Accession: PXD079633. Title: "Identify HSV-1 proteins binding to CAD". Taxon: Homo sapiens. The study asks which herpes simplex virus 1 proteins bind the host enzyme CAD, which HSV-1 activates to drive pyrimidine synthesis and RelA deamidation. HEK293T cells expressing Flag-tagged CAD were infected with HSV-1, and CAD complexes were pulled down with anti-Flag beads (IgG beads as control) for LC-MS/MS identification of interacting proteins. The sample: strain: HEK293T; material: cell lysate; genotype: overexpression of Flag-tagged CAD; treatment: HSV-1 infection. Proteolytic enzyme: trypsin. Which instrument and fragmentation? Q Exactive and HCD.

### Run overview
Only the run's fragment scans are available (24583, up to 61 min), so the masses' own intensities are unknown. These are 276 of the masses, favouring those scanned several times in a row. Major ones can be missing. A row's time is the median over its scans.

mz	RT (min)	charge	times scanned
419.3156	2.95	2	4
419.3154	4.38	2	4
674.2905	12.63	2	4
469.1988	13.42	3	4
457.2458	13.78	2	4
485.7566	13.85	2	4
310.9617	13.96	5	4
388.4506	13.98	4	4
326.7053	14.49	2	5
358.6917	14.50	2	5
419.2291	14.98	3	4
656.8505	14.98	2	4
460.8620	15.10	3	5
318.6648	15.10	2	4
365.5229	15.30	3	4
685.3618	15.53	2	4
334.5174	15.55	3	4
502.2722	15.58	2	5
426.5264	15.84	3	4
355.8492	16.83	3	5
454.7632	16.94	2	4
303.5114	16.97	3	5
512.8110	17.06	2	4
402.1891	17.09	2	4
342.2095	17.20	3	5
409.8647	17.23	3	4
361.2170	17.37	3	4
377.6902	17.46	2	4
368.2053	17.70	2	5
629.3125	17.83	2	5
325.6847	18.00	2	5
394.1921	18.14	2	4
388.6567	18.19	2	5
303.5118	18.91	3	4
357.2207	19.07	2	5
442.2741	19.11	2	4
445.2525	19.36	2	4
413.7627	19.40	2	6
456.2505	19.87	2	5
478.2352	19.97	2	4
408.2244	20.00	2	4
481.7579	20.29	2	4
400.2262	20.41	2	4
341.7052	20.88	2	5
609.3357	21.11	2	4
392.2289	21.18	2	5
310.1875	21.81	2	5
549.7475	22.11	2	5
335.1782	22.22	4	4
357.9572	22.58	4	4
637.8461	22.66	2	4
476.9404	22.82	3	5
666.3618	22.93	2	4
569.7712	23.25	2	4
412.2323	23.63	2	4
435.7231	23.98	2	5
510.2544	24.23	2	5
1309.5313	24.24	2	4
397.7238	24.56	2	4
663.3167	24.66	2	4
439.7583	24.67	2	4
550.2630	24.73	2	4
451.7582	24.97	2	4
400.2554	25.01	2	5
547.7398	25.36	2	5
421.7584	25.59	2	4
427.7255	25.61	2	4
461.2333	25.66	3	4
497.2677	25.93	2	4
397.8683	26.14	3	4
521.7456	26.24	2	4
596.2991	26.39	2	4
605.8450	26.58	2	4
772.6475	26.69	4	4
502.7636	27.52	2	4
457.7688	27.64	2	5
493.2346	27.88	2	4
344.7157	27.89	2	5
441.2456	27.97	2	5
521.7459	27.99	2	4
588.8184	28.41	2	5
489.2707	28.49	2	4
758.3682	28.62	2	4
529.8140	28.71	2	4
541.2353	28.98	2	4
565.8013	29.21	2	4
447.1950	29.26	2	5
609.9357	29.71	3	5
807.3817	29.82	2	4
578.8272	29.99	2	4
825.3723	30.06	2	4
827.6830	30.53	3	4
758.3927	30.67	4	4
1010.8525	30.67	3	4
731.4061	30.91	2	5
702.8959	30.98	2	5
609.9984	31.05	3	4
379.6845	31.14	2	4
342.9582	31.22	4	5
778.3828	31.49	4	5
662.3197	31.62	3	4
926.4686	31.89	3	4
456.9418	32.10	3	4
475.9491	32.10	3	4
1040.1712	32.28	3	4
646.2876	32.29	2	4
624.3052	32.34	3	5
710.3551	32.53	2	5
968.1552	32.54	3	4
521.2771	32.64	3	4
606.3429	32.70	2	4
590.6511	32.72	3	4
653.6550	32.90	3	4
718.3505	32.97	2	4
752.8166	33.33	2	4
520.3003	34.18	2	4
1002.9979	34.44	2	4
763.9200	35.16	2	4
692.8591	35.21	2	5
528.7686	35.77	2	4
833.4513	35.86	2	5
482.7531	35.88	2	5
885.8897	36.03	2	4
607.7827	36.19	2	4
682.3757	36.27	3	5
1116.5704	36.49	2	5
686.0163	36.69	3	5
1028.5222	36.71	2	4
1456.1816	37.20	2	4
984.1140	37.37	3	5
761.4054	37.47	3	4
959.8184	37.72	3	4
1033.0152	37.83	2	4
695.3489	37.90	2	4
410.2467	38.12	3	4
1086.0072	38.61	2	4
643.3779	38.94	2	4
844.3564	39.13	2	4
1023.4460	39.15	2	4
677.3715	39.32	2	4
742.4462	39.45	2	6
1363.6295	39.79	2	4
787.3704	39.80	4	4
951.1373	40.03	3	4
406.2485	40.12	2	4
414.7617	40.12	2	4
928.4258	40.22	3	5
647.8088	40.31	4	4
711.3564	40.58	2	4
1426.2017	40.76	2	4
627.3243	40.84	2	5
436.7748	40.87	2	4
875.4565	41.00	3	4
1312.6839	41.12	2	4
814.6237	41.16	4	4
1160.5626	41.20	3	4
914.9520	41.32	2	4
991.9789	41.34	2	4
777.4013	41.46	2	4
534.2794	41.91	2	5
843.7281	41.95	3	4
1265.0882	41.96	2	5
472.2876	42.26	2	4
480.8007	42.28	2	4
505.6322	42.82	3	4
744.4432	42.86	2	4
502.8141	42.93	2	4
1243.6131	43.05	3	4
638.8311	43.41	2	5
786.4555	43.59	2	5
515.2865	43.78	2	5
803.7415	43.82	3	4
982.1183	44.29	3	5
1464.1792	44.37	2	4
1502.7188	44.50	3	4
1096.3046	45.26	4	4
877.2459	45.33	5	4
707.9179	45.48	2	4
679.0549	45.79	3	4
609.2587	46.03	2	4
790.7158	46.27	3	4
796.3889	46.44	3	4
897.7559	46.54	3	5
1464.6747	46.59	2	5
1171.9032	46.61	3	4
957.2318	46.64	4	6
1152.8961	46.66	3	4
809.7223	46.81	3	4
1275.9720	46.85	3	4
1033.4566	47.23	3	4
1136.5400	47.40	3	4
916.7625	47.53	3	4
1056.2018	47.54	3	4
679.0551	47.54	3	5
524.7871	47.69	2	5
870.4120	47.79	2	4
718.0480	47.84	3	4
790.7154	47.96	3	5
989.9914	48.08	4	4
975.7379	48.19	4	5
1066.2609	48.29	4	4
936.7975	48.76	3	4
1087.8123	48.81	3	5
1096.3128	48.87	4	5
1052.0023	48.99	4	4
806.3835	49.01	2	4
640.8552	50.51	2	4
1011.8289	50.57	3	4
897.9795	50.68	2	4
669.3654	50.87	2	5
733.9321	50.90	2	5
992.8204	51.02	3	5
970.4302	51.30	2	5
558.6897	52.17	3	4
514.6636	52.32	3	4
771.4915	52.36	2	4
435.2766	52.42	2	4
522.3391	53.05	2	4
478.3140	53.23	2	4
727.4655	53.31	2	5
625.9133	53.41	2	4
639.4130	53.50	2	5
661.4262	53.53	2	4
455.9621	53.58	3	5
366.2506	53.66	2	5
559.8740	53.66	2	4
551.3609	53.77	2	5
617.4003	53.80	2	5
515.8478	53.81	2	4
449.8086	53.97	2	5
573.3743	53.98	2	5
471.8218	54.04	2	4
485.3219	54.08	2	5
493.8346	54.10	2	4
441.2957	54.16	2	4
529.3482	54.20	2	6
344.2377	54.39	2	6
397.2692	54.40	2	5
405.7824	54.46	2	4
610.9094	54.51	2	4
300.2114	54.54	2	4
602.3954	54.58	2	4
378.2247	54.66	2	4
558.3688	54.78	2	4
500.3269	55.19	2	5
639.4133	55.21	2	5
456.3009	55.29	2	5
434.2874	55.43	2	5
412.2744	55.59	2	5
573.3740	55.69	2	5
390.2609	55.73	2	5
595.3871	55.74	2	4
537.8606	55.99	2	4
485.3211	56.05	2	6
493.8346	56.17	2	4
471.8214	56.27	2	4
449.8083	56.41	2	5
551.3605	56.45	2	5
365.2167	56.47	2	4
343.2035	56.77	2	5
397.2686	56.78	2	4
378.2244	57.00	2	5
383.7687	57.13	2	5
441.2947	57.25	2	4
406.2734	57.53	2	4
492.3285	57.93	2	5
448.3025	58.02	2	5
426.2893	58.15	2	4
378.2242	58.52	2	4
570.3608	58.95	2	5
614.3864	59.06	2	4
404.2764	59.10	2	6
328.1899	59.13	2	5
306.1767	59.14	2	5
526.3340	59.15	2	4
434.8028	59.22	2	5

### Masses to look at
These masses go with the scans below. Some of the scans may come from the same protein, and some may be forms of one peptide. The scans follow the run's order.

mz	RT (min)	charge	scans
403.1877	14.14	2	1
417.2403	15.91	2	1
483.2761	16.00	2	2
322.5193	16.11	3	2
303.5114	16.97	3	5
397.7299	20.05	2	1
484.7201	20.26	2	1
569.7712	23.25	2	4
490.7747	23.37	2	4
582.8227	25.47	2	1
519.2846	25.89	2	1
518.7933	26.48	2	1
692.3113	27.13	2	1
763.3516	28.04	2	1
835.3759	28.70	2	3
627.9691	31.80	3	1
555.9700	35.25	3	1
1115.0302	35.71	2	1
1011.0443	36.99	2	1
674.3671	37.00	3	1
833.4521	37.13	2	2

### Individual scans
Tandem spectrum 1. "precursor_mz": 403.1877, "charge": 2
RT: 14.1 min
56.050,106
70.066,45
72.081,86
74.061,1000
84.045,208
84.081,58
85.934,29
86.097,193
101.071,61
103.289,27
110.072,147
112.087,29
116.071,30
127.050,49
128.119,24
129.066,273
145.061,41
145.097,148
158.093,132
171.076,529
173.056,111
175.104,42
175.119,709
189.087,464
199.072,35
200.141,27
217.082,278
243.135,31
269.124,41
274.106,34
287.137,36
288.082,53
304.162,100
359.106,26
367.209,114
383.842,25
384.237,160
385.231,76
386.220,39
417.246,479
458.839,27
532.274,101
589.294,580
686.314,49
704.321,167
Assignment: TDGDLER [99%]
Protein: Multifunctional protein CAD (CAD, P27708)
Peak assignments: {"a1": 74.06, "immonium E-H2O": 84.05, "immonium L/I": 86.10, "immonium R-NH3": 112.09, "internal DG-CO": 145.06, "y1-NH3": 158.09, "internal DG": 173.06, "y1": 175.12, "a2": 189.09, "b2-H2O": 199.07, "b2": 217.08, "internal LE": 243.14, "b3": 274.11, "y2-NH3": 287.14, "internal DGD": 288.08, "y2": 304.16, "y3": 417.25, "y4": 532.27, "y5": 589.29, "y6-H2O": 686.31, "y6": 704.32}

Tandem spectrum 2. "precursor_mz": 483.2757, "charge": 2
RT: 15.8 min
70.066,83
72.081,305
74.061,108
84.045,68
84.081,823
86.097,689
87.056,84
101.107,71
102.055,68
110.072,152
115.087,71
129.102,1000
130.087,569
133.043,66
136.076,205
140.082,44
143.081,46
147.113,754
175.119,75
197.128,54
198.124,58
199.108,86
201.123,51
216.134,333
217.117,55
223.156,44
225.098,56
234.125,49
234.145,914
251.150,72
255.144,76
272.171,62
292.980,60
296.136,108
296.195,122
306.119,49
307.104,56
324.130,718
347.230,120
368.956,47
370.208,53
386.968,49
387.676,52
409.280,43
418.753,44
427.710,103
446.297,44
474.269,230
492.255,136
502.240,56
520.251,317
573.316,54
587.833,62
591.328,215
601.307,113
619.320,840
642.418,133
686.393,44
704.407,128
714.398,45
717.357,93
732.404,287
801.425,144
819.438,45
Assignment: EH[Carbamidomethyl]PVVISK [70%]; alternatively something unlisted [30%]
Protein: Multifunctional protein CAD (CAD, P27708), if the peptide is right
Peak assignments: {"immonium P": 70.07, "immonium V": 72.08, "immonium E-H2O": 84.05, "immonium K-NH3": 84.08, "immonium L/I": 86.10, "immonium K": 101.11, "a1": 102.06, "immonium H": 110.07, "y1-H2O": 129.10, "y1-NH3": 130.09, "y1": 147.11, "internal PV": 197.13, "internal IS": 201.12, "y2-H2O": 216.13, "y2-NH3": 217.12, "y2": 234.15, "a2": 296.14, "internal PVV": 296.20, "b2-H2O": 306.12, "b2": 324.13, "y3": 347.23, "internal PVVI": 409.28, "y7 2+": 418.75, "y4": 446.30, "parent-H2O 2+": 474.27, "a4": 492.26, "b4-H2O": 502.24, "b4": 520.25, "a5": 591.33, "b5-H2O": 601.31, "b5": 619.32, "y6": 642.42, "a6": 704.41, "b6-H2O": 714.40, "b6": 732.40, "b7-H2O": 801.43, "b7": 819.44}

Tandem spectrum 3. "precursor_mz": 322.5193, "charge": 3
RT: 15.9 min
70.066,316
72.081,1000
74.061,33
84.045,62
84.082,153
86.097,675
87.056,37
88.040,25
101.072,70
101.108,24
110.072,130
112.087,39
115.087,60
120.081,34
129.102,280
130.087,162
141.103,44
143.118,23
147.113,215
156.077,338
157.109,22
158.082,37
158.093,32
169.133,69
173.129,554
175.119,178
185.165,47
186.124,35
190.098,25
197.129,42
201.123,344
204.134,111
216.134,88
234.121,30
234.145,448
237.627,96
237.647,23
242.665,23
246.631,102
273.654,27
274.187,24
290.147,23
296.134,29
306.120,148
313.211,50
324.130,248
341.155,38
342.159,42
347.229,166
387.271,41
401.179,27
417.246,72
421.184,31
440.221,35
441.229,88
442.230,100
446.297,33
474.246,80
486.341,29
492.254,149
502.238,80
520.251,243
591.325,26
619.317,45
Assignment: EH[Carbamidomethyl]PVVISK [45%]; alternatively [Carbamidomethyl]-EHPVVISK [25%]; alternatively E[Carbamidomethyl]HPVVISK [10%]; alternatively something unlisted [20%]
The site of the modification is ambiguous.
Protein: Multifunctional protein CAD (CAD, P27708), if the peptide is right
Peak assignments for the first candidate: {"immonium P": 70.07, "immonium V": 72.08, "y1 2+": 74.06, "immonium E-H2O": 84.05, "immonium K-NH3": 84.08, "immonium L/I": 86.10, "immonium K": 101.11, "immonium H": 110.07, "y1-H2O": 129.10, "y1-NH3": 130.09, "y1": 147.11, "internal PV-CO": 169.13, "internal IS-CO": 173.13, "internal PV": 197.13, "internal IS": 201.12, "y2-H2O": 216.13, "y2": 234.15, "a2": 296.13, "b2-H2O": 306.12, "b2": 324.13, "y3": 347.23, "b3": 421.18, "y4": 446.30, "a4": 492.25, "b4-H2O": 502.24, "b4": 520.25, "a5": 591.33, "b5": 619.32}

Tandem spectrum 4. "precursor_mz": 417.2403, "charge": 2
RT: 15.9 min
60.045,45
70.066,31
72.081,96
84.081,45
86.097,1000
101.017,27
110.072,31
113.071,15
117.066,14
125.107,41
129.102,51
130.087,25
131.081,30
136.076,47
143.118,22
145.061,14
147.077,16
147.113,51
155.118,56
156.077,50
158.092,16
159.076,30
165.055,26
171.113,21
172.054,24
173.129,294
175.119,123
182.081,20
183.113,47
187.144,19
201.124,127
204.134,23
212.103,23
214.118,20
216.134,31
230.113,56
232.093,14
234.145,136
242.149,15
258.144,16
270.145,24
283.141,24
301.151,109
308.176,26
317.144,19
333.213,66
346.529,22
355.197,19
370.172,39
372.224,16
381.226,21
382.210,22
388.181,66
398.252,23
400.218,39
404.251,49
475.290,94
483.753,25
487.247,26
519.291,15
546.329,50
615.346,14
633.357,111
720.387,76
Assignment: LSSAAAVSK [99%]
Protein: Multifunctional protein CAD (CAD, P27708)
Peak assignments: {"immonium S": 60.05, "immonium V": 72.08, "immonium K-NH3": 84.08, "immonium L/I": 86.10, "y1-H2O": 129.10, "y1-NH3": 130.09, "internal SA-CO": 131.08, "internal AV-CO": 143.12, "y1": 147.11, "internal SA": 159.08, "internal AV": 171.11, "a2": 173.13, "b2-H2O": 183.11, "b2": 201.12, "internal SAA-H2O": 212.10, "internal AAA": 214.12, "y2-H2O": 216.13, "internal SAA": 230.11, "y2": 234.15, "internal AAV": 242.15, "internal AVS": 258.14, "b3-H2O": 270.15, "internal SAAA": 301.15, "y7-H2O 2+": 308.18, "internal SSAA": 317.14, "y3": 333.21, "y4": 404.25, "y5": 475.29, "y6": 546.33, "y7-H2O": 615.35, "y7": 633.36, "y8": 720.39}

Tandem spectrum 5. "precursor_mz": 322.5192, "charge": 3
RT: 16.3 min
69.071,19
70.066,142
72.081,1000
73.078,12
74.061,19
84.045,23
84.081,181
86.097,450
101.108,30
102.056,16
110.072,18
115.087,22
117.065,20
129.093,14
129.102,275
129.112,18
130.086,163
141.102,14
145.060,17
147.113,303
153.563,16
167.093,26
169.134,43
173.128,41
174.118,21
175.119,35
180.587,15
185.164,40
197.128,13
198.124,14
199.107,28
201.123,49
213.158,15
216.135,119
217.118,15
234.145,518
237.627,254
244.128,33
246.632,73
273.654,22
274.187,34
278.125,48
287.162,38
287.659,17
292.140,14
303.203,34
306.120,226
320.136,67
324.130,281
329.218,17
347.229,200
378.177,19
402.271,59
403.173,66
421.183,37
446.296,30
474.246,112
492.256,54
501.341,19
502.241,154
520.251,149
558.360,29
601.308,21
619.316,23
Assignment: [Carbamidomethyl]-EHPVVISK [40%]; alternatively EH[Carbamidomethyl]PVVISK [25%]; alternatively E[Carbamidomethyl]HPVVISK [5%]; alternatively something unlisted [30%]
The site of the modification is ambiguous.
Protein: Multifunctional protein CAD (CAD, P27708), if the peptide is right
Peak assignments for the first candidate: {"immonium P": 70.07, "immonium V": 72.08, "y1 2+": 74.06, "immonium E-H2O": 84.05, "immonium K-NH3": 84.08, "immonium L/I": 86.10, "immonium K": 101.11, "immonium E": 102.06, "immonium H": 110.07, "y1-H2O": 129.10, "y1-NH3": 130.09, "y1": 147.11, "b2-H2O 2+": 153.56, "internal PV-CO": 169.13, "internal IS-CO": 173.13, "y3 2+": 174.12, "internal VI-CO": 185.16, "internal PV": 197.13, "internal IS": 201.12, "internal VI": 213.16, "y2-H2O": 216.14, "y2-NH3": 217.12, "y2": 234.15, "b2-H2O": 306.12, "b2": 324.13, "y3-H2O": 329.22, "y3": 347.23, "b3-H2O": 403.17, "b3": 421.18, "y4": 446.30, "a4": 492.26, "b4-H2O": 502.24, "b4": 520.25, "b5-H2O": 601.31, "b5": 619.32}

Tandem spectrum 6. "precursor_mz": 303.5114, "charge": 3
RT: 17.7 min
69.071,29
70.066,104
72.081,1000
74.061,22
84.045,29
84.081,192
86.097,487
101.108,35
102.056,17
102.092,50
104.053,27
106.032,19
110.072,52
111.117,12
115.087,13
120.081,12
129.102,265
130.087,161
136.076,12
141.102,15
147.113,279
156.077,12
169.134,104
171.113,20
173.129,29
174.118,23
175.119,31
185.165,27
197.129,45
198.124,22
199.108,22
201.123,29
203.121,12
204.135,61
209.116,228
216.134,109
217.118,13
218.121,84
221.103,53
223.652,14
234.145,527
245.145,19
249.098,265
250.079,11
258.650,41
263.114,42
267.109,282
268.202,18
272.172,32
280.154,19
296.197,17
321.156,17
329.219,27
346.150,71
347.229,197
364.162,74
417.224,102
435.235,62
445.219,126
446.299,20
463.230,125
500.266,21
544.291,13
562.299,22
Assignment: EHPVVISK [99%]
Protein: Multifunctional protein CAD (CAD, P27708)
Peak assignments: {"immonium P": 70.07, "immonium V": 72.08, "y1 2+": 74.06, "immonium E-H2O": 84.05, "immonium K-NH3": 84.08, "immonium L/I": 86.10, "immonium K": 101.11, "a1": 102.06, "immonium H": 110.07, "y1-H2O": 129.10, "y1-NH3": 130.09, "y1": 147.11, "internal PV-CO": 169.13, "internal IS-CO": 173.13, "y3 2+": 174.12, "internal PV": 197.13, "internal IS": 201.12, "y2-H2O": 216.13, "y2-NH3": 217.12, "y4 2+": 223.65, "y2": 234.15, "b2-H2O": 249.10, "b2": 267.11, "internal PVV": 296.20, "y3-H2O": 329.22, "b3-H2O": 346.15, "y3": 347.23, "b3": 364.16, "a4": 435.24, "b4-H2O": 445.22, "y4": 446.30, "b4": 463.23, "b5-H2O": 544.29, "b5": 562.30}

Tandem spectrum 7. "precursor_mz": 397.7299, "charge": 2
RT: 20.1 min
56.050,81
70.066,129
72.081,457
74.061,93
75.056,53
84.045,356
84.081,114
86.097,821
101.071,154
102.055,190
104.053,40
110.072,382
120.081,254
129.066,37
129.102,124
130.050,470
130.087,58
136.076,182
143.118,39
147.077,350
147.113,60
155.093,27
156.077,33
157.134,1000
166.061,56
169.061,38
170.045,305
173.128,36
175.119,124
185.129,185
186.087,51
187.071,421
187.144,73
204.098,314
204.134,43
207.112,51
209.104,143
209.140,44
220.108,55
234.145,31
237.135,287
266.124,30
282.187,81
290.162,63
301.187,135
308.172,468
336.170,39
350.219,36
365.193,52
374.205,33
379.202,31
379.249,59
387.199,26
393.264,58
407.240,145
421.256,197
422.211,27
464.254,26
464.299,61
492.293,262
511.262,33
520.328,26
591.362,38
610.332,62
Assignment: AIVHAVGQ [99%]
Protein: Multifunctional protein CAD (CAD, P27708)
Peak assignments: {"immonium V": 72.08, "immonium Q-NH3": 84.05, "immonium L/I": 86.10, "immonium Q": 101.07, "immonium H": 110.07, "y1-H2O": 129.07, "y1-NH3": 130.05, "y1": 147.08, "a2": 157.13, "b2": 185.13, "y2-H2O": 186.09, "y2-NH3": 187.07, "y2": 204.10, "internal HA": 209.10, "internal VH-CO": 209.14, "internal VH": 237.14, "internal VHA": 308.17, "internal IVH": 350.22, "internal HAVG": 365.19, "y4": 374.21, "a4": 393.26, "internal VHAV": 407.24, "b4": 421.26, "a5": 464.30, "b5": 492.29, "y5": 511.26, "b6": 591.36, "y6": 610.33}

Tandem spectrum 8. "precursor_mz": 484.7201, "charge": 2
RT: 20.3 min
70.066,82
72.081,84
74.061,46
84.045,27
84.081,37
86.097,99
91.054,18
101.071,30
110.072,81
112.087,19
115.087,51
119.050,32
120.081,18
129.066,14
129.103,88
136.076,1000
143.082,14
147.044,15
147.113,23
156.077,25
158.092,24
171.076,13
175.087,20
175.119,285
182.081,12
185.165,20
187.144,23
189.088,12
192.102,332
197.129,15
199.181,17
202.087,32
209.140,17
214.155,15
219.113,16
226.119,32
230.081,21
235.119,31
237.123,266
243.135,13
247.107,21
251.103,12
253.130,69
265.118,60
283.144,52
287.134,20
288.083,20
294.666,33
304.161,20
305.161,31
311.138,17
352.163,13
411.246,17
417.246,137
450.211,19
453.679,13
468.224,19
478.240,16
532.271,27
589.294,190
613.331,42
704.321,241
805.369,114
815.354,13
Relative to scan 1, this peptide measures about 163.06 Da heavier. The peaks in common include scan 1's y1, y2, y3, y4, y5 and y6.
Assignment: YTDGDLER [99%]
Protein: Multifunctional protein CAD (CAD, P27708)
Peak assignments: {"immonium T": 74.06, "immonium E-H2O": 84.05, "immonium L/I": 86.10, "immonium R-NH3": 112.09, "immonium Y": 136.08, "y1-NH3": 158.09, "y1": 175.12, "a2": 237.12, "internal LE": 243.14, "b2-H2O": 247.11, "b2": 265.12, "y2-NH3": 287.13, "internal DGD": 288.08, "y2": 304.16, "y3": 417.25, "y4": 532.27, "y5": 589.29, "y6": 704.32, "y7": 805.37}

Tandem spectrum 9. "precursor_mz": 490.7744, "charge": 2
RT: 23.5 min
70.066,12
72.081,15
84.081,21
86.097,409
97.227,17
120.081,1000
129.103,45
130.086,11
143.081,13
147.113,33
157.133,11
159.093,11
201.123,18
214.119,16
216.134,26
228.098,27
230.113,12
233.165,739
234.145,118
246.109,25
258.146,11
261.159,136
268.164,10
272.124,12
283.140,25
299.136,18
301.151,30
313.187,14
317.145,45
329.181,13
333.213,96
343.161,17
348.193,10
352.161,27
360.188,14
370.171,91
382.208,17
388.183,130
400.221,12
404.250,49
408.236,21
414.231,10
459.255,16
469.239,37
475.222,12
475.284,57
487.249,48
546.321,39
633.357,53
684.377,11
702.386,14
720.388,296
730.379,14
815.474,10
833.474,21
Relative to scan 4, this peptide measures about 147.07 Da heavier. Shared peaks include that scan's y1, y2, y3, y4, y5, y6, y7 and y8. Moved by the same mass: scan 4's b2 to 348.19 (b3 here).
Assignment: FLSSAAAVSK [99%]
Protein: Multifunctional protein CAD (CAD, P27708)
Peak assignments: {"immonium V": 72.08, "immonium K-NH3": 84.08, "immonium L/I": 86.10, "immonium F": 120.08, "y1-H2O": 129.10, "y1-NH3": 130.09, "internal AA": 143.08, "y1": 147.11, "internal LS": 201.12, "internal AAA": 214.12, "y2-H2O": 216.13, "internal SSA-H2O": 228.10, "internal SAA": 230.11, "a2": 233.17, "y2": 234.15, "internal SSA": 246.11, "internal AVS": 258.15, "b2": 261.16, "internal SAAA": 301.15, "internal AAAV": 313.19, "internal SSAA": 317.15, "internal AAVS": 329.18, "y3": 333.21, "b3": 348.19, "y4": 404.25, "y9-H2O 2+": 408.24, "y5": 475.28, "y6": 546.32, "y7": 633.36, "y8": 720.39, "y9": 833.47}

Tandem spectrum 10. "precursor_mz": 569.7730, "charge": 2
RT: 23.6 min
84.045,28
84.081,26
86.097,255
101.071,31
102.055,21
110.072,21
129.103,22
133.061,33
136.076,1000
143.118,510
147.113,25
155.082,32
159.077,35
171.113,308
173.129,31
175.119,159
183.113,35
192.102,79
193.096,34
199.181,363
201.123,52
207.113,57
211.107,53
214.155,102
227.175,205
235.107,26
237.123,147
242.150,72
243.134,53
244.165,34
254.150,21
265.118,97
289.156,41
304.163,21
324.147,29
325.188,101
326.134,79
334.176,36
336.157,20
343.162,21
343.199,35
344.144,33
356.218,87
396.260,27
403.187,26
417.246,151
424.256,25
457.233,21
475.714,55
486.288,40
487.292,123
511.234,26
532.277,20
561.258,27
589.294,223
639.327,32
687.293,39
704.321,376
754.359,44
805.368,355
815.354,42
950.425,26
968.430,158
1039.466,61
Against scan 8, this peptide measures about 170.11 Da heavier. Recurring here: scan 8's y1, y2, y3, y4, y5, y6 and y7.
Assignment: VAYTDGDLER [99%]
Protein: Multifunctional protein CAD (CAD, P27708)
Peak assignments: {"immonium E-H2O": 84.05, "immonium L/I": 86.10, "immonium E": 102.06, "immonium Y": 136.08, "a2": 143.12, "b2": 171.11, "y1": 175.12, "internal AY-CO": 207.11, "internal AY": 235.11, "internal YT-CO": 237.12, "internal LE": 243.13, "internal YT": 265.12, "y2": 304.16, "b3": 334.18, "internal AYT": 336.16, "y7 2+": 403.19, "y3": 417.25, "y8-H2O 2+": 475.71, "y9-H2O 2+": 511.23, "y4": 532.28, "parent-NH3 2+": 561.26, "y5": 589.29, "y6-NH3": 687.29, "y6": 704.32, "y7": 805.37, "y8-H2O": 950.43, "y8": 968.43, "y9": 1039.47}

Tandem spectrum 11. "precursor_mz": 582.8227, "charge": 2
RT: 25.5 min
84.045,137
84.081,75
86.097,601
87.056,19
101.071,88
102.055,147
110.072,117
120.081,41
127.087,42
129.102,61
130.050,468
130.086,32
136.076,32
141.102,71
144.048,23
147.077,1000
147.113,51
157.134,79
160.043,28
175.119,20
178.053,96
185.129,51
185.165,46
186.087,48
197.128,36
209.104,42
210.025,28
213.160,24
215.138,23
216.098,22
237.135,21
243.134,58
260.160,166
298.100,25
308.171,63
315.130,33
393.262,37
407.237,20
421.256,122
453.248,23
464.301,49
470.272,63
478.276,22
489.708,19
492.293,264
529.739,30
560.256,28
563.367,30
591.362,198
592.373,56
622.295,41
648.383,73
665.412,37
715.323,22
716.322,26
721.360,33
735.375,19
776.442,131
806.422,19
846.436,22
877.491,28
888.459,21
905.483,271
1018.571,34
Relative to scan 7, this peptide measures about 370.19 Da heavier. Shared peaks include that scan's b2, b4, b5, b6 and y1.
Assignment: AIVHAVGQELQ [99%]
Protein: Multifunctional protein CAD (CAD, P27708)
Peak assignments: {"immonium E-H2O": 84.05, "immonium L/I": 86.10, "immonium Q": 101.07, "immonium E": 102.06, "immonium H": 110.07, "y1-NH3": 130.05, "y1": 147.08, "a2": 157.13, "b2": 185.13, "internal IV-CO": 185.17, "internal GQ": 186.09, "internal HA": 209.10, "internal IV": 213.16, "internal VH": 237.14, "y2-NH3": 243.13, "y2": 260.16, "internal VHA": 308.17, "internal GQE": 315.13, "a4": 393.26, "internal VHAV": 407.24, "b4": 421.26, "b9 2+": 453.25, "a5": 464.30, "b5": 492.29, "a6": 563.37, "b6": 591.36, "b7": 648.38, "b8": 776.44, "a9": 877.49, "b9-NH3": 888.46, "b9": 905.48, "b10": 1018.57}

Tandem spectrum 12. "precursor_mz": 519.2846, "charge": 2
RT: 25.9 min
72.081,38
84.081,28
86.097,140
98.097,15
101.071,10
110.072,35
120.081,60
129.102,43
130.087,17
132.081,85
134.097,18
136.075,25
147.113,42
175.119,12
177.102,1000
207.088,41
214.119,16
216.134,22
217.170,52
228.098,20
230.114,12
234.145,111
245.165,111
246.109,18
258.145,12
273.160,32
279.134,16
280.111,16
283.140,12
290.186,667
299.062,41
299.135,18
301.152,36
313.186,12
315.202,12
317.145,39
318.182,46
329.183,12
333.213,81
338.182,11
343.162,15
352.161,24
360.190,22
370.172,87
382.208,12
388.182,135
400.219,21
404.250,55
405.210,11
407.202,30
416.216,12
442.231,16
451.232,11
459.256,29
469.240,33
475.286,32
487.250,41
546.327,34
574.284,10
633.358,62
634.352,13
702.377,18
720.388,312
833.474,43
Relative to scan 9, this peptide measures about 57.02 Da heavier. Recurring here: that scan's y2, y3, y4, y5, y6, y7, y8 and y9. Moved by the same mass: that scan's b2 to 318.18, b3 to 405.21.
Assignment: [Carbamidomethyl]-FLSSAAAVSK [90%]
Protein: Multifunctional protein CAD (CAD, P27708)
Peak assignments: {"immonium V": 72.08, "immonium K-NH3": 84.08, "immonium L/I": 86.10, "immonium F": 120.08, "y1-H2O": 129.10, "y1-NH3": 130.09, "y1": 147.11, "a1": 177.10, "internal AAA": 214.12, "y2-H2O": 216.13, "internal SSA-H2O": 228.10, "internal SAA": 230.11, "y2": 234.15, "internal SSA": 246.11, "internal AVS": 258.15, "a2": 290.19, "internal SAAA": 301.15, "internal AAAV": 313.19, "y3-H2O": 315.20, "internal SSAA": 317.15, "b2": 318.18, "internal AAVS": 329.18, "y3": 333.21, "y4": 404.25, "b3": 405.21, "y5": 475.29, "y6": 546.33, "y7": 633.36, "y8-H2O": 702.38, "y8": 720.39, "y9": 833.47}

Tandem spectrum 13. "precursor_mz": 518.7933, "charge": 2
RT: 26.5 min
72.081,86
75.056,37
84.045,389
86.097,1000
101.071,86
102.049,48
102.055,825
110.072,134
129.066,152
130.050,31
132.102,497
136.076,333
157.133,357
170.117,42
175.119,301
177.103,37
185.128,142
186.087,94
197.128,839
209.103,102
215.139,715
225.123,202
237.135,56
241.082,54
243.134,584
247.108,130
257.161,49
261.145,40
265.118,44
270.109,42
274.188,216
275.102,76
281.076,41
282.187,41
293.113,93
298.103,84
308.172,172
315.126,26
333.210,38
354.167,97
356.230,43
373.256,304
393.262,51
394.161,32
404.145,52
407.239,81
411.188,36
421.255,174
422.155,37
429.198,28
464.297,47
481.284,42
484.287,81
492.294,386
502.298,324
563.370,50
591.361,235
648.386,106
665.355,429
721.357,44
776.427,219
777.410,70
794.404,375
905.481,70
Compared with scan 11, this peptide measures about 128.06 Da lighter. Recurring here: that scan's b2, b4, b5, b6, b7 and b9. Shifted by that mass: scan 11's y2 to 132.10 (y1 here).
Assignment: AIVHAVGQEL [99%]
Protein: Multifunctional protein CAD (CAD, P27708)
Peak assignments: {"immonium V": 72.08, "immonium E-H2O": 84.05, "immonium L/I": 86.10, "immonium Q": 101.07, "immonium E": 102.06, "immonium H": 110.07, "y1": 132.10, "a2": 157.13, "b2": 185.13, "y2-H2O": 243.13, "y2": 261.15, "internal VHA": 308.17, "a4": 393.26, "internal VHAV": 407.24, "b4": 421.26, "y4-NH3": 429.20, "a5": 464.30, "b5": 492.29, "a6": 563.37, "b6": 591.36, "b7": 648.39, "b9": 905.48}

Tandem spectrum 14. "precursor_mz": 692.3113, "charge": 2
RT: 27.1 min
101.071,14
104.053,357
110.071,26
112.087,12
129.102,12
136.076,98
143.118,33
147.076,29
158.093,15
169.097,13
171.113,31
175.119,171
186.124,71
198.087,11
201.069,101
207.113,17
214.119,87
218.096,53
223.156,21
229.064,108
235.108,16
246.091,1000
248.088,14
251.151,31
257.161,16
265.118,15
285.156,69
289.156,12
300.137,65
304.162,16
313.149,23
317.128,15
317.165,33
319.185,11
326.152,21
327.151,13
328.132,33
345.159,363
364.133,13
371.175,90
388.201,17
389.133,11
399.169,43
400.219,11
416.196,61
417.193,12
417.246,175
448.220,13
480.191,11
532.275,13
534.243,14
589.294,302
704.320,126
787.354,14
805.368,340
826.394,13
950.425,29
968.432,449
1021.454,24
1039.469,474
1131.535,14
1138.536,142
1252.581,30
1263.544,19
Against scan 10, the neutral mass is about 245.08 Da heavier. Shared peaks include scan 10's y2, y3, y4, y5, y6, y7, y8 and y9. Moved by the same mass: scan 10's b2 to 416.20 (b4 here).
Assignment: MNVAYTDGDLER [99%]
Protein: Multifunctional protein CAD (CAD, P27708)
Peak assignments: {"immonium M": 104.05, "immonium R-NH3": 112.09, "immonium Y": 136.08, "internal VA-CO": 143.12, "y1-NH3": 158.09, "internal VA": 171.11, "y1": 175.12, "internal NV-CO": 186.12, "internal AY-CO": 207.11, "internal NV": 214.12, "a2": 218.10, "b2-NH3": 229.06, "internal AY": 235.11, "b2": 246.09, "internal YT": 265.12, "internal NVA": 285.16, "y2": 304.16, "a3": 317.17, "b3-H2O": 327.15, "b3-NH3": 328.13, "b3": 345.16, "a4": 388.20, "internal TDGD": 389.13, "b4-NH3": 399.17, "y3-NH3": 400.22, "b4": 416.20, "y3": 417.25, "internal NVAY": 448.22, "y4": 532.28, "y5": 589.29, "y6": 704.32, "y7-H2O": 787.35, "y7": 805.37, "y8-H2O": 950.43, "y8": 968.43, "y9-H2O": 1021.45, "y9": 1039.47, "y10": 1138.54, "y11": 1252.58}

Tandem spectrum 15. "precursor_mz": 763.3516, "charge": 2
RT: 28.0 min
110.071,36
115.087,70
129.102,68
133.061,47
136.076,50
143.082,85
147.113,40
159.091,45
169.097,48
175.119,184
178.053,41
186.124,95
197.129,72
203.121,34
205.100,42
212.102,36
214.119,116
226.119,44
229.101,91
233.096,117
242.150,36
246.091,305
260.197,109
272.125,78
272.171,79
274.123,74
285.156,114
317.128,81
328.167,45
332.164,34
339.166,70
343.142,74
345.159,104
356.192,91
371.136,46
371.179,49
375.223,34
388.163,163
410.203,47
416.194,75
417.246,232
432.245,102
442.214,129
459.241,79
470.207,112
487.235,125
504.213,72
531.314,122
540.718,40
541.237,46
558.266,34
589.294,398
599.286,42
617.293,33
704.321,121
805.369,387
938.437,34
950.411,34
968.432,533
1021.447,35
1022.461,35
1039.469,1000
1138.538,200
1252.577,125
Compared with scan 14, the neutral mass is about 142.08 Da heavier. Recurring here: that scan's y3, y5, y6, y7, y8, y9, y10 and y11. Shifted by that mass: that scan's b2 to 388.16 (b4 here), b3 to 487.24 (b5 here), b4 to 558.27 (b6 here).
Assignment: AAMNVAYTDGDLER [99%]
Protein: Multifunctional protein CAD (CAD, P27708)
Peak assignments: {"a2": 115.09, "immonium Y": 136.08, "b2": 143.08, "y1": 175.12, "internal NV-CO": 186.12, "internal NV": 214.12, "internal MN": 246.09, "b3": 274.12, "internal NVA": 285.16, "internal AMN": 317.13, "internal MNV": 345.16, "b4-NH3": 371.14, "b4": 388.16, "internal AMNV": 416.19, "y3": 417.25, "a5": 459.24, "b5-NH3": 470.21, "b5": 487.24, "b6": 558.27, "y5": 589.29, "y6": 704.32, "y7": 805.37, "y8": 968.43, "y9": 1039.47, "y10": 1138.54, "y11": 1252.58}

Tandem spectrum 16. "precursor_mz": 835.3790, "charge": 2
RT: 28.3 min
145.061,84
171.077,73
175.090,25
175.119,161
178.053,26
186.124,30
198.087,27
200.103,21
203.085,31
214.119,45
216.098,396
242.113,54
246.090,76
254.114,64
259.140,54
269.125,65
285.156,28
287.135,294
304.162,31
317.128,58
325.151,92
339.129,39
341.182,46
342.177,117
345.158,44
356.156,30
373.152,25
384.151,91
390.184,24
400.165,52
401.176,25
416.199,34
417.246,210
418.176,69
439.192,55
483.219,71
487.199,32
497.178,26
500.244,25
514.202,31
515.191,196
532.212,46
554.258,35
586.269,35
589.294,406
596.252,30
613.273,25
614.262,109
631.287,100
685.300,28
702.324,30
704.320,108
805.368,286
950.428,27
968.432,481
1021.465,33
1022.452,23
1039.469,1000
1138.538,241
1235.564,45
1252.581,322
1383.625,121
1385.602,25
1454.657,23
Compared with scan 15, the neutral mass is about 144.05 Da heavier. The peaks in common include that scan's y3, y5, y6, y7, y8, y9, y10 and y11. Moved by the same mass: scan 15's b2 to 287.14 (b4 here), b3 to 418.18 (b5 here), b5 to 631.29 (b7 here), b6 to 702.32 (b8 here).
Assignment: SGAAMNVAYTDGDLER [99%]
Protein: Multifunctional protein CAD (CAD, P27708)
Peak assignments: {"b2": 145.06, "internal AM-CO": 175.09, "y1": 175.12, "internal NV-CO": 186.12, "b3-H2O": 198.09, "internal GAA": 200.10, "internal AM": 203.09, "internal NV": 214.12, "b3": 216.10, "internal MN": 246.09, "a4": 259.14, "b4-H2O": 269.13, "internal NVA": 285.16, "b4": 287.14, "y2": 304.16, "internal AMN": 317.13, "internal MNV": 345.16, "a5": 390.18, "b5-H2O": 400.17, "internal AMNV": 416.20, "y3": 417.25, "b5": 418.18, "b6-NH3": 515.19, "y5": 589.29, "b7-H2O": 613.27, "b7-NH3": 614.26, "b7": 631.29, "b8-NH3": 685.30, "b8": 702.32, "y6": 704.32, "y7": 805.37, "y8-H2O": 950.43, "y8": 968.43, "y9-H2O": 1021.47, "y9-NH3": 1022.45, "y9": 1039.47, "y10": 1138.54, "y11-NH3": 1235.56, "y11": 1252.58, "y12": 1383.63, "y13": 1454.66}

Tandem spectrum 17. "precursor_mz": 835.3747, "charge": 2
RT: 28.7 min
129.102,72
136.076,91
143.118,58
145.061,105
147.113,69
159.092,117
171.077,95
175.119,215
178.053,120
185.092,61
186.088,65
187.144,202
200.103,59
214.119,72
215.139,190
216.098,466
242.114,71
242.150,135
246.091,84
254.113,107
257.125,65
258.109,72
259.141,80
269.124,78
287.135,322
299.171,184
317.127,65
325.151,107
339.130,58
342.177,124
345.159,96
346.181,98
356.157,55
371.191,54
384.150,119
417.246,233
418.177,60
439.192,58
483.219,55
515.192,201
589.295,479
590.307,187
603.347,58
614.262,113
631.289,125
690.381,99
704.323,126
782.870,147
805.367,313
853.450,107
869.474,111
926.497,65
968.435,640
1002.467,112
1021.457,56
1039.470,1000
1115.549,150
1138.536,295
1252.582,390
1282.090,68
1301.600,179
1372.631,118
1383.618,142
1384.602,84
The same precursor as scan 16 and at about the same time. Shared peaks include that scan's y5, y6, y7, y8, y9, y10, y11 and y12.
Assignment: SGAAMNVAYTDGDLER [99%]
Protein: Multifunctional protein CAD (CAD, P27708)
Peak assignments: {"immonium Y": 136.08, "b2": 145.06, "y1": 175.12, "internal GAA": 200.10, "internal NV": 214.12, "b3": 216.10, "internal MN": 246.09, "a4": 259.14, "b4-H2O": 269.12, "b4": 287.14, "internal AMN": 317.13, "internal MNV": 345.16, "y3": 417.25, "b5": 418.18, "b6-NH3": 515.19, "y5": 589.30, "b7-NH3": 614.26, "b7": 631.29, "y6": 704.32, "y7": 805.37, "y8": 968.44, "y9-H2O": 1021.46, "y9": 1039.47, "y10": 1138.54, "y11": 1252.58, "y12": 1383.62}

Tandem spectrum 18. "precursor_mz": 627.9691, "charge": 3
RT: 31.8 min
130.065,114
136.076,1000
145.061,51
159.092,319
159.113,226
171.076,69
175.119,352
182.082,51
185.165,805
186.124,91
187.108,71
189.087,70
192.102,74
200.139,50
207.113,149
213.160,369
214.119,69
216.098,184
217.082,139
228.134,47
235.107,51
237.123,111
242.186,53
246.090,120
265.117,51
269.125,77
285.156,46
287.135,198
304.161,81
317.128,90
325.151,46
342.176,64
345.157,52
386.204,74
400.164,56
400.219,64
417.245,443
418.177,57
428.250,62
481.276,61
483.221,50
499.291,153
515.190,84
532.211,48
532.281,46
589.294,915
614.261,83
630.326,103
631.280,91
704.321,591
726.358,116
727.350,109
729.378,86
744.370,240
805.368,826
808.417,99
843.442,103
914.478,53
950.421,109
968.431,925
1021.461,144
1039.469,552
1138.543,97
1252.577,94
Compared with scan 16, this peptide measures about 212.14 Da heavier. The peaks in common include that scan's y3, y5, y6, y7, y8, y9, y10 and y11. Shifted by that mass: scan 16's b3 to 428.25 (b5 here), b5 to 630.33 (b7 here), b7 to 843.44 (b9 here), b8 to 914.48 (b10 here).
Assignment: VLSGAAMNVAYTDGDLER [99%]
Protein: Multifunctional protein CAD (CAD, P27708)
Peak assignments: {"immonium Y": 136.08, "internal SG": 145.06, "y1": 175.12, "a2": 185.17, "internal NV-CO": 186.12, "internal TD-CO": 189.09, "internal AY-CO": 207.11, "b2": 213.16, "internal NV": 214.12, "internal SGA": 216.10, "internal TD": 217.08, "internal AY": 235.11, "internal YT-CO": 237.12, "internal MN": 246.09, "internal YT": 265.12, "internal NVA": 285.16, "y2-NH3": 287.14, "y2": 304.16, "internal AMN": 317.13, "internal MNV": 345.16, "y3-NH3": 400.22, "y3": 417.25, "b5": 428.25, "b6-H2O": 481.28, "b6": 499.29, "y5": 589.29, "b7": 630.33, "y6": 704.32, "b8-H2O": 726.36, "b8-NH3": 727.35, "b8": 744.37, "y7": 805.37, "b9": 843.44, "b10": 914.48, "y8-H2O": 950.42, "y8": 968.43, "y9-H2O": 1021.46, "y9": 1039.47, "y10": 1138.54, "y11": 1252.58}

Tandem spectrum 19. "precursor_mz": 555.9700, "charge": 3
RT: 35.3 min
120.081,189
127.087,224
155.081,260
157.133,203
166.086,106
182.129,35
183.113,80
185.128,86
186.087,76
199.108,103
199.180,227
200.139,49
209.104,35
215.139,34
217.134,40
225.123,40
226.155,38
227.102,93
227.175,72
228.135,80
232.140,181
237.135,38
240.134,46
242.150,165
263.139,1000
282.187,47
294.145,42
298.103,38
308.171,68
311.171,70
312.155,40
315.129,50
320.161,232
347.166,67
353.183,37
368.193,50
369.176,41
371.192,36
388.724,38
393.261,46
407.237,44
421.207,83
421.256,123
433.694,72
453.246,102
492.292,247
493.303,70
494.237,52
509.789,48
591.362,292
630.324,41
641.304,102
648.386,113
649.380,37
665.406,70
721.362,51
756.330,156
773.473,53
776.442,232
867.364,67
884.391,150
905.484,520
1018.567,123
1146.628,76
Against scan 11, the neutral mass is about 501.26 Da heavier. Recurring here: scan 11's b4, b5, b6, b7, b8, b9, b9 2+ and b10.
Assignment: AIVHAVGQELQVTGPF [99%]
Protein: Multifunctional protein CAD (CAD, P27708)
Peak assignments: {"immonium F": 120.08, "internal GP-CO": 127.09, "internal GP": 155.08, "a2": 157.13, "y1": 166.09, "b2": 185.13, "internal GQ": 186.09, "internal QV-CO": 200.14, "internal HA": 209.10, "internal QV": 228.14, "internal VH": 237.14, "internal LQ": 242.15, "y2": 263.14, "internal VHA": 308.17, "internal GQE": 315.13, "y3": 320.16, "internal QEL-H2O": 353.18, "internal QEL": 371.19, "b8 2+": 388.72, "a4": 393.26, "internal VHAV": 407.24, "y4": 421.21, "b4": 421.26, "b9 2+": 453.25, "b5": 492.29, "b10 2+": 509.79, "b6": 591.36, "y6-H2O": 630.32, "b7": 648.39, "b8": 776.44, "b9": 905.48, "b10": 1018.57, "b11": 1146.63}

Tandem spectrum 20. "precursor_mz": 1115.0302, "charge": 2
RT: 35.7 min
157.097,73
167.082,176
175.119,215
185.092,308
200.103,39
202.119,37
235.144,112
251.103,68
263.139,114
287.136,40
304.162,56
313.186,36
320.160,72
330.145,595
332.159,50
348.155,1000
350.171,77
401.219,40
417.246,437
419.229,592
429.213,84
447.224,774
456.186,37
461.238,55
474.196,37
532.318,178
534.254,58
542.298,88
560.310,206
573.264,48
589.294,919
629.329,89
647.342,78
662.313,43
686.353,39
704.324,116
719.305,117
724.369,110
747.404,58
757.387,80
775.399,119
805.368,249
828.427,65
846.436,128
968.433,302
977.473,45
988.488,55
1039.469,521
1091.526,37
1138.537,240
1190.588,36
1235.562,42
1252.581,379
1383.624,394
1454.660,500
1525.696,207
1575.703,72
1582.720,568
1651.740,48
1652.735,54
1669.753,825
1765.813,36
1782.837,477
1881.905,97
Relative to scan 18, this peptide measures about 347.16 Da heavier. The peaks in common include scan 18's y3, y5, y6, y7, y8, y9, y10 and y11. Shifted by that mass: scan 18's b2 to 560.31 (b5 here), b5 to 775.40 (b8 here), b6 to 846.44 (b9 here), b7 to 977.47 (b10 here), b8 to 1091.53 (b11 here).
Assignment: PSYVLSGAAMNVAYTDGDLER [99%]
Protein: Multifunctional protein CAD (CAD, P27708)
Peak assignments: {"a2": 157.10, "b2-H2O": 167.08, "y1": 175.12, "b2": 185.09, "internal GAA": 200.10, "internal YV-CO": 235.14, "internal SY": 251.10, "internal YV": 263.14, "y2-NH3": 287.14, "y2": 304.16, "a3": 320.16, "b3-H2O": 330.15, "internal SYV-H2O": 332.16, "b3": 348.16, "internal SYV": 350.17, "y3": 417.25, "a4": 419.23, "b4-H2O": 429.21, "b4": 447.22, "b5-H2O": 542.30, "b5": 560.31, "y5": 589.29, "b6-H2O": 629.33, "b6": 647.34, "b7-H2O": 686.35, "y6": 704.32, "a8": 747.40, "b8-H2O": 757.39, "b8": 775.40, "y7": 805.37, "b9-H2O": 828.43, "b9": 846.44, "y8": 968.43, "b10": 977.47, "y9": 1039.47, "b11": 1091.53, "y10": 1138.54, "b12": 1190.59, "y11-NH3": 1235.56, "y11": 1252.58, "y12": 1383.62, "y13": 1454.66, "y14": 1525.70, "y15": 1582.72, "y16-H2O": 1651.74, "y16-NH3": 1652.74, "y16": 1669.75, "y17-NH3": 1765.81, "y17": 1782.84, "y18": 1881.91}

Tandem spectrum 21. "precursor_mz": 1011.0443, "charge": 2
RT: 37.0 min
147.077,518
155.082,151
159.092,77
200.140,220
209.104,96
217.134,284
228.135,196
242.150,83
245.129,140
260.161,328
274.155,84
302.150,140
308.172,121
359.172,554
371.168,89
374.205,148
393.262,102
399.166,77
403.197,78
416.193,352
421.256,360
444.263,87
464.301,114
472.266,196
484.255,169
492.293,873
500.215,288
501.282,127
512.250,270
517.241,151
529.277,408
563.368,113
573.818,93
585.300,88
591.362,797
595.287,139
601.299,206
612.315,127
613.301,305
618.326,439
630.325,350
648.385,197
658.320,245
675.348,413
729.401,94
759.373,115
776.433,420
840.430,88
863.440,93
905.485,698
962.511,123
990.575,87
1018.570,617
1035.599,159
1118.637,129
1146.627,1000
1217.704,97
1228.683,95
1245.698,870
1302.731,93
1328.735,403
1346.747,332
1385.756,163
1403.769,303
Compared with scan 19, the neutral mass is about 355.19 Da heavier. Shared peaks include scan 19's b4, b5, b6, b7, b9, b10 and b11. Moved by the same mass: that scan's y2 to 618.33 (y5 here), y3 to 675.35 (y6 here).
Assignment: AIVHAVGQELQVTGPFNLQ [99%]
Protein: Multifunctional protein CAD (CAD, P27708)
Peak assignments: {"y1": 147.08, "internal GP": 155.08, "internal QV-CO": 200.14, "internal HA": 209.10, "internal PF-CO": 217.13, "internal QV": 228.14, "y2-H2O": 242.15, "internal PF": 245.13, "y2": 260.16, "internal GPF": 302.15, "internal VHA": 308.17, "internal PFN": 359.17, "y3": 374.21, "a4": 393.26, "internal TGPF": 403.20, "internal GPFN": 416.19, "b4": 421.26, "a5": 464.30, "b5": 492.29, "a6": 563.37, "b11 2+": 573.82, "b6": 591.36, "y5-NH3": 601.30, "y5": 618.33, "b7": 648.39, "y6-NH3": 658.32, "y6": 675.35, "y7-NH3": 759.37, "b9": 905.49, "a10": 990.58, "b10": 1018.57, "a11": 1118.64, "b11": 1146.63, "a12": 1217.70, "b12": 1245.70, "b13-H2O": 1328.74, "b13": 1346.75, "b14-H2O": 1385.76, "b14": 1403.77}

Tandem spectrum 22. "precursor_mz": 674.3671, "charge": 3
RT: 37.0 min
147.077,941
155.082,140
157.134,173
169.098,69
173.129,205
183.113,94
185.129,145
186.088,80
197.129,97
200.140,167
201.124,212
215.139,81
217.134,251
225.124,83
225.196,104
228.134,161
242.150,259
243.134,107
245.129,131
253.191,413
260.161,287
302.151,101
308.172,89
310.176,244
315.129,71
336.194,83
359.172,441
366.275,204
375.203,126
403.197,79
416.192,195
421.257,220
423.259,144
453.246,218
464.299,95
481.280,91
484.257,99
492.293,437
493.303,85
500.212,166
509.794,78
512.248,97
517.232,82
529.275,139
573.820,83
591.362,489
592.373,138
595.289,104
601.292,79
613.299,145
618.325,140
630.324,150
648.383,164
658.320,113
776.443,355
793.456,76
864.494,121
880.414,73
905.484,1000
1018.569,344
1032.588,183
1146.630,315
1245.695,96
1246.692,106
The same neutral mass as scan 21, at another charge and at about the same time. The peaks in common include that scan's b9, b10, b11, b11 2+, b12, y1, y2 and y5.
Assignment: AIVHAVGQELQVTGPFNLQ [99%]
Protein: Multifunctional protein CAD (CAD, P27708)
Peak assignments: {"y1": 147.08, "internal GP": 155.08, "a2": 157.13, "internal VT-CO": 173.13, "internal VT-H2O": 183.11, "b2": 185.13, "internal GQ": 186.09, "internal QV-CO": 200.14, "internal VT": 201.12, "internal PF-CO": 217.13, "internal QV": 228.13, "y2-H2O": 242.15, "y2-NH3": 243.13, "internal PF": 245.13, "y2": 260.16, "internal GPF": 302.15, "internal VHA": 308.17, "internal GQE": 315.13, "internal PFN": 359.17, "internal FNL": 375.20, "internal TGPF": 403.20, "internal GPFN": 416.19, "b4": 421.26, "b9 2+": 453.25, "a5": 464.30, "b5": 492.29, "b11 2+": 573.82, "b6": 591.36, "y5": 618.33, "b7": 648.38, "y6-NH3": 658.32, "b8": 776.44, "b9": 905.48, "b10": 1018.57, "b11": 1146.63, "b12": 1245.70, "b12 iso1": 1246.69}

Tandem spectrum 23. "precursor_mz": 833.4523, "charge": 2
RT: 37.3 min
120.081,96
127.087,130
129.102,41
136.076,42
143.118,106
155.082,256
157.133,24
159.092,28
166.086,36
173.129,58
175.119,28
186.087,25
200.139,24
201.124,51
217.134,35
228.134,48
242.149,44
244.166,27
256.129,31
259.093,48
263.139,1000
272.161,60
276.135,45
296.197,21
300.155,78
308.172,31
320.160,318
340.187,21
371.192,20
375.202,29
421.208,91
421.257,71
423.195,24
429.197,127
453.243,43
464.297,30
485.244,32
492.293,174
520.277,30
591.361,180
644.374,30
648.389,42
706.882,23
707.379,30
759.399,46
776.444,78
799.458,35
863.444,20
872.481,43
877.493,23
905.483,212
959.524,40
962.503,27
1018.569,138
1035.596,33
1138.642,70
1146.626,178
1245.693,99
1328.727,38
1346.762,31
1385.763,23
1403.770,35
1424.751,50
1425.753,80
Same neutral mass as scan 19, at another charge, but 2 min later. Recurring here: that scan's b9, b9 2+, b10, b11, y1, y2, y3 and y4.
Assignment: AIVHAVGQELQVTGPF [99%]
Protein: Multifunctional protein CAD (CAD, P27708)
Peak assignments: {"immonium F": 120.08, "internal GP-CO": 127.09, "internal GP": 155.08, "a2": 157.13, "y1": 166.09, "internal VT-CO": 173.13, "internal GQ": 186.09, "internal QV-CO": 200.14, "internal VT": 201.12, "internal QV": 228.13, "internal LQ": 242.15, "internal TGP": 256.13, "y2": 263.14, "internal VHA": 308.17, "y3": 320.16, "internal QEL": 371.19, "y4": 421.21, "b4": 421.26, "b9 2+": 453.24, "a5": 464.30, "b5": 492.29, "y5": 520.28, "b6": 591.36, "b7": 648.39, "b8": 776.44, "a9": 877.49, "b9": 905.48, "b10": 1018.57, "b11": 1146.63, "b12": 1245.69, "b13-H2O": 1328.73, "b14-H2O": 1385.76, "b14": 1403.77}

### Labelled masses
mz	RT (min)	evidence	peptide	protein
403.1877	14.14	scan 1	TDGDLER	CAD
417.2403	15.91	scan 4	LSSAAAVSK	CAD
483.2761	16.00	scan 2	EH[Carbamidomethyl]PVVISK (uncertain)	CAD, if the peptide is right
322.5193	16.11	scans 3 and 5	EH[Carbamidomethyl]PVVISK (only a guess)	CAD, if the peptide is right
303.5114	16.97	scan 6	EHPVVISK	CAD
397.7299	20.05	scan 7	AIVHAVGQ	CAD
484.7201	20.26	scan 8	YTDGDLER	CAD
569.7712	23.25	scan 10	VAYTDGDLER	CAD
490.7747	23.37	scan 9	FLSSAAAVSK	CAD
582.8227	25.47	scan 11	AIVHAVGQELQ	CAD
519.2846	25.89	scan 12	[Carbamidomethyl]-FLSSAAAVSK	CAD
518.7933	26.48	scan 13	AIVHAVGQEL	CAD
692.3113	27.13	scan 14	MNVAYTDGDLER	CAD
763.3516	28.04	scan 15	AAMNVAYTDGDLER	CAD
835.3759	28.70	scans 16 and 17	SGAAMNVAYTDGDLER	CAD
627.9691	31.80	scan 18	VLSGAAMNVAYTDGDLER	CAD
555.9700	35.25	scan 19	AIVHAVGQELQVTGPF	CAD
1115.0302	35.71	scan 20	PSYVLSGAAMNVAYTDGDLER	CAD
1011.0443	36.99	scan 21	AIVHAVGQELQVTGPFNLQ	CAD
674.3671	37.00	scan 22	AIVHAVGQELQVTGPFNLQ	CAD
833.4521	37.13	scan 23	AIVHAVGQELQVTGPF	CAD

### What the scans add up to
- Scans 1, 4, 6, 7, 8, 9, 10, 11, 12, 13, 14, 15, 16, 17, 18, 19, 20, 21, 22 and 23: 16 peptides of Multifunctional protein CAD (CAD, P27708). These scans cover residues 1089-1127 and 1184-1202 of its 2225 residues. Scans 2, 3 and 5 may belong here too.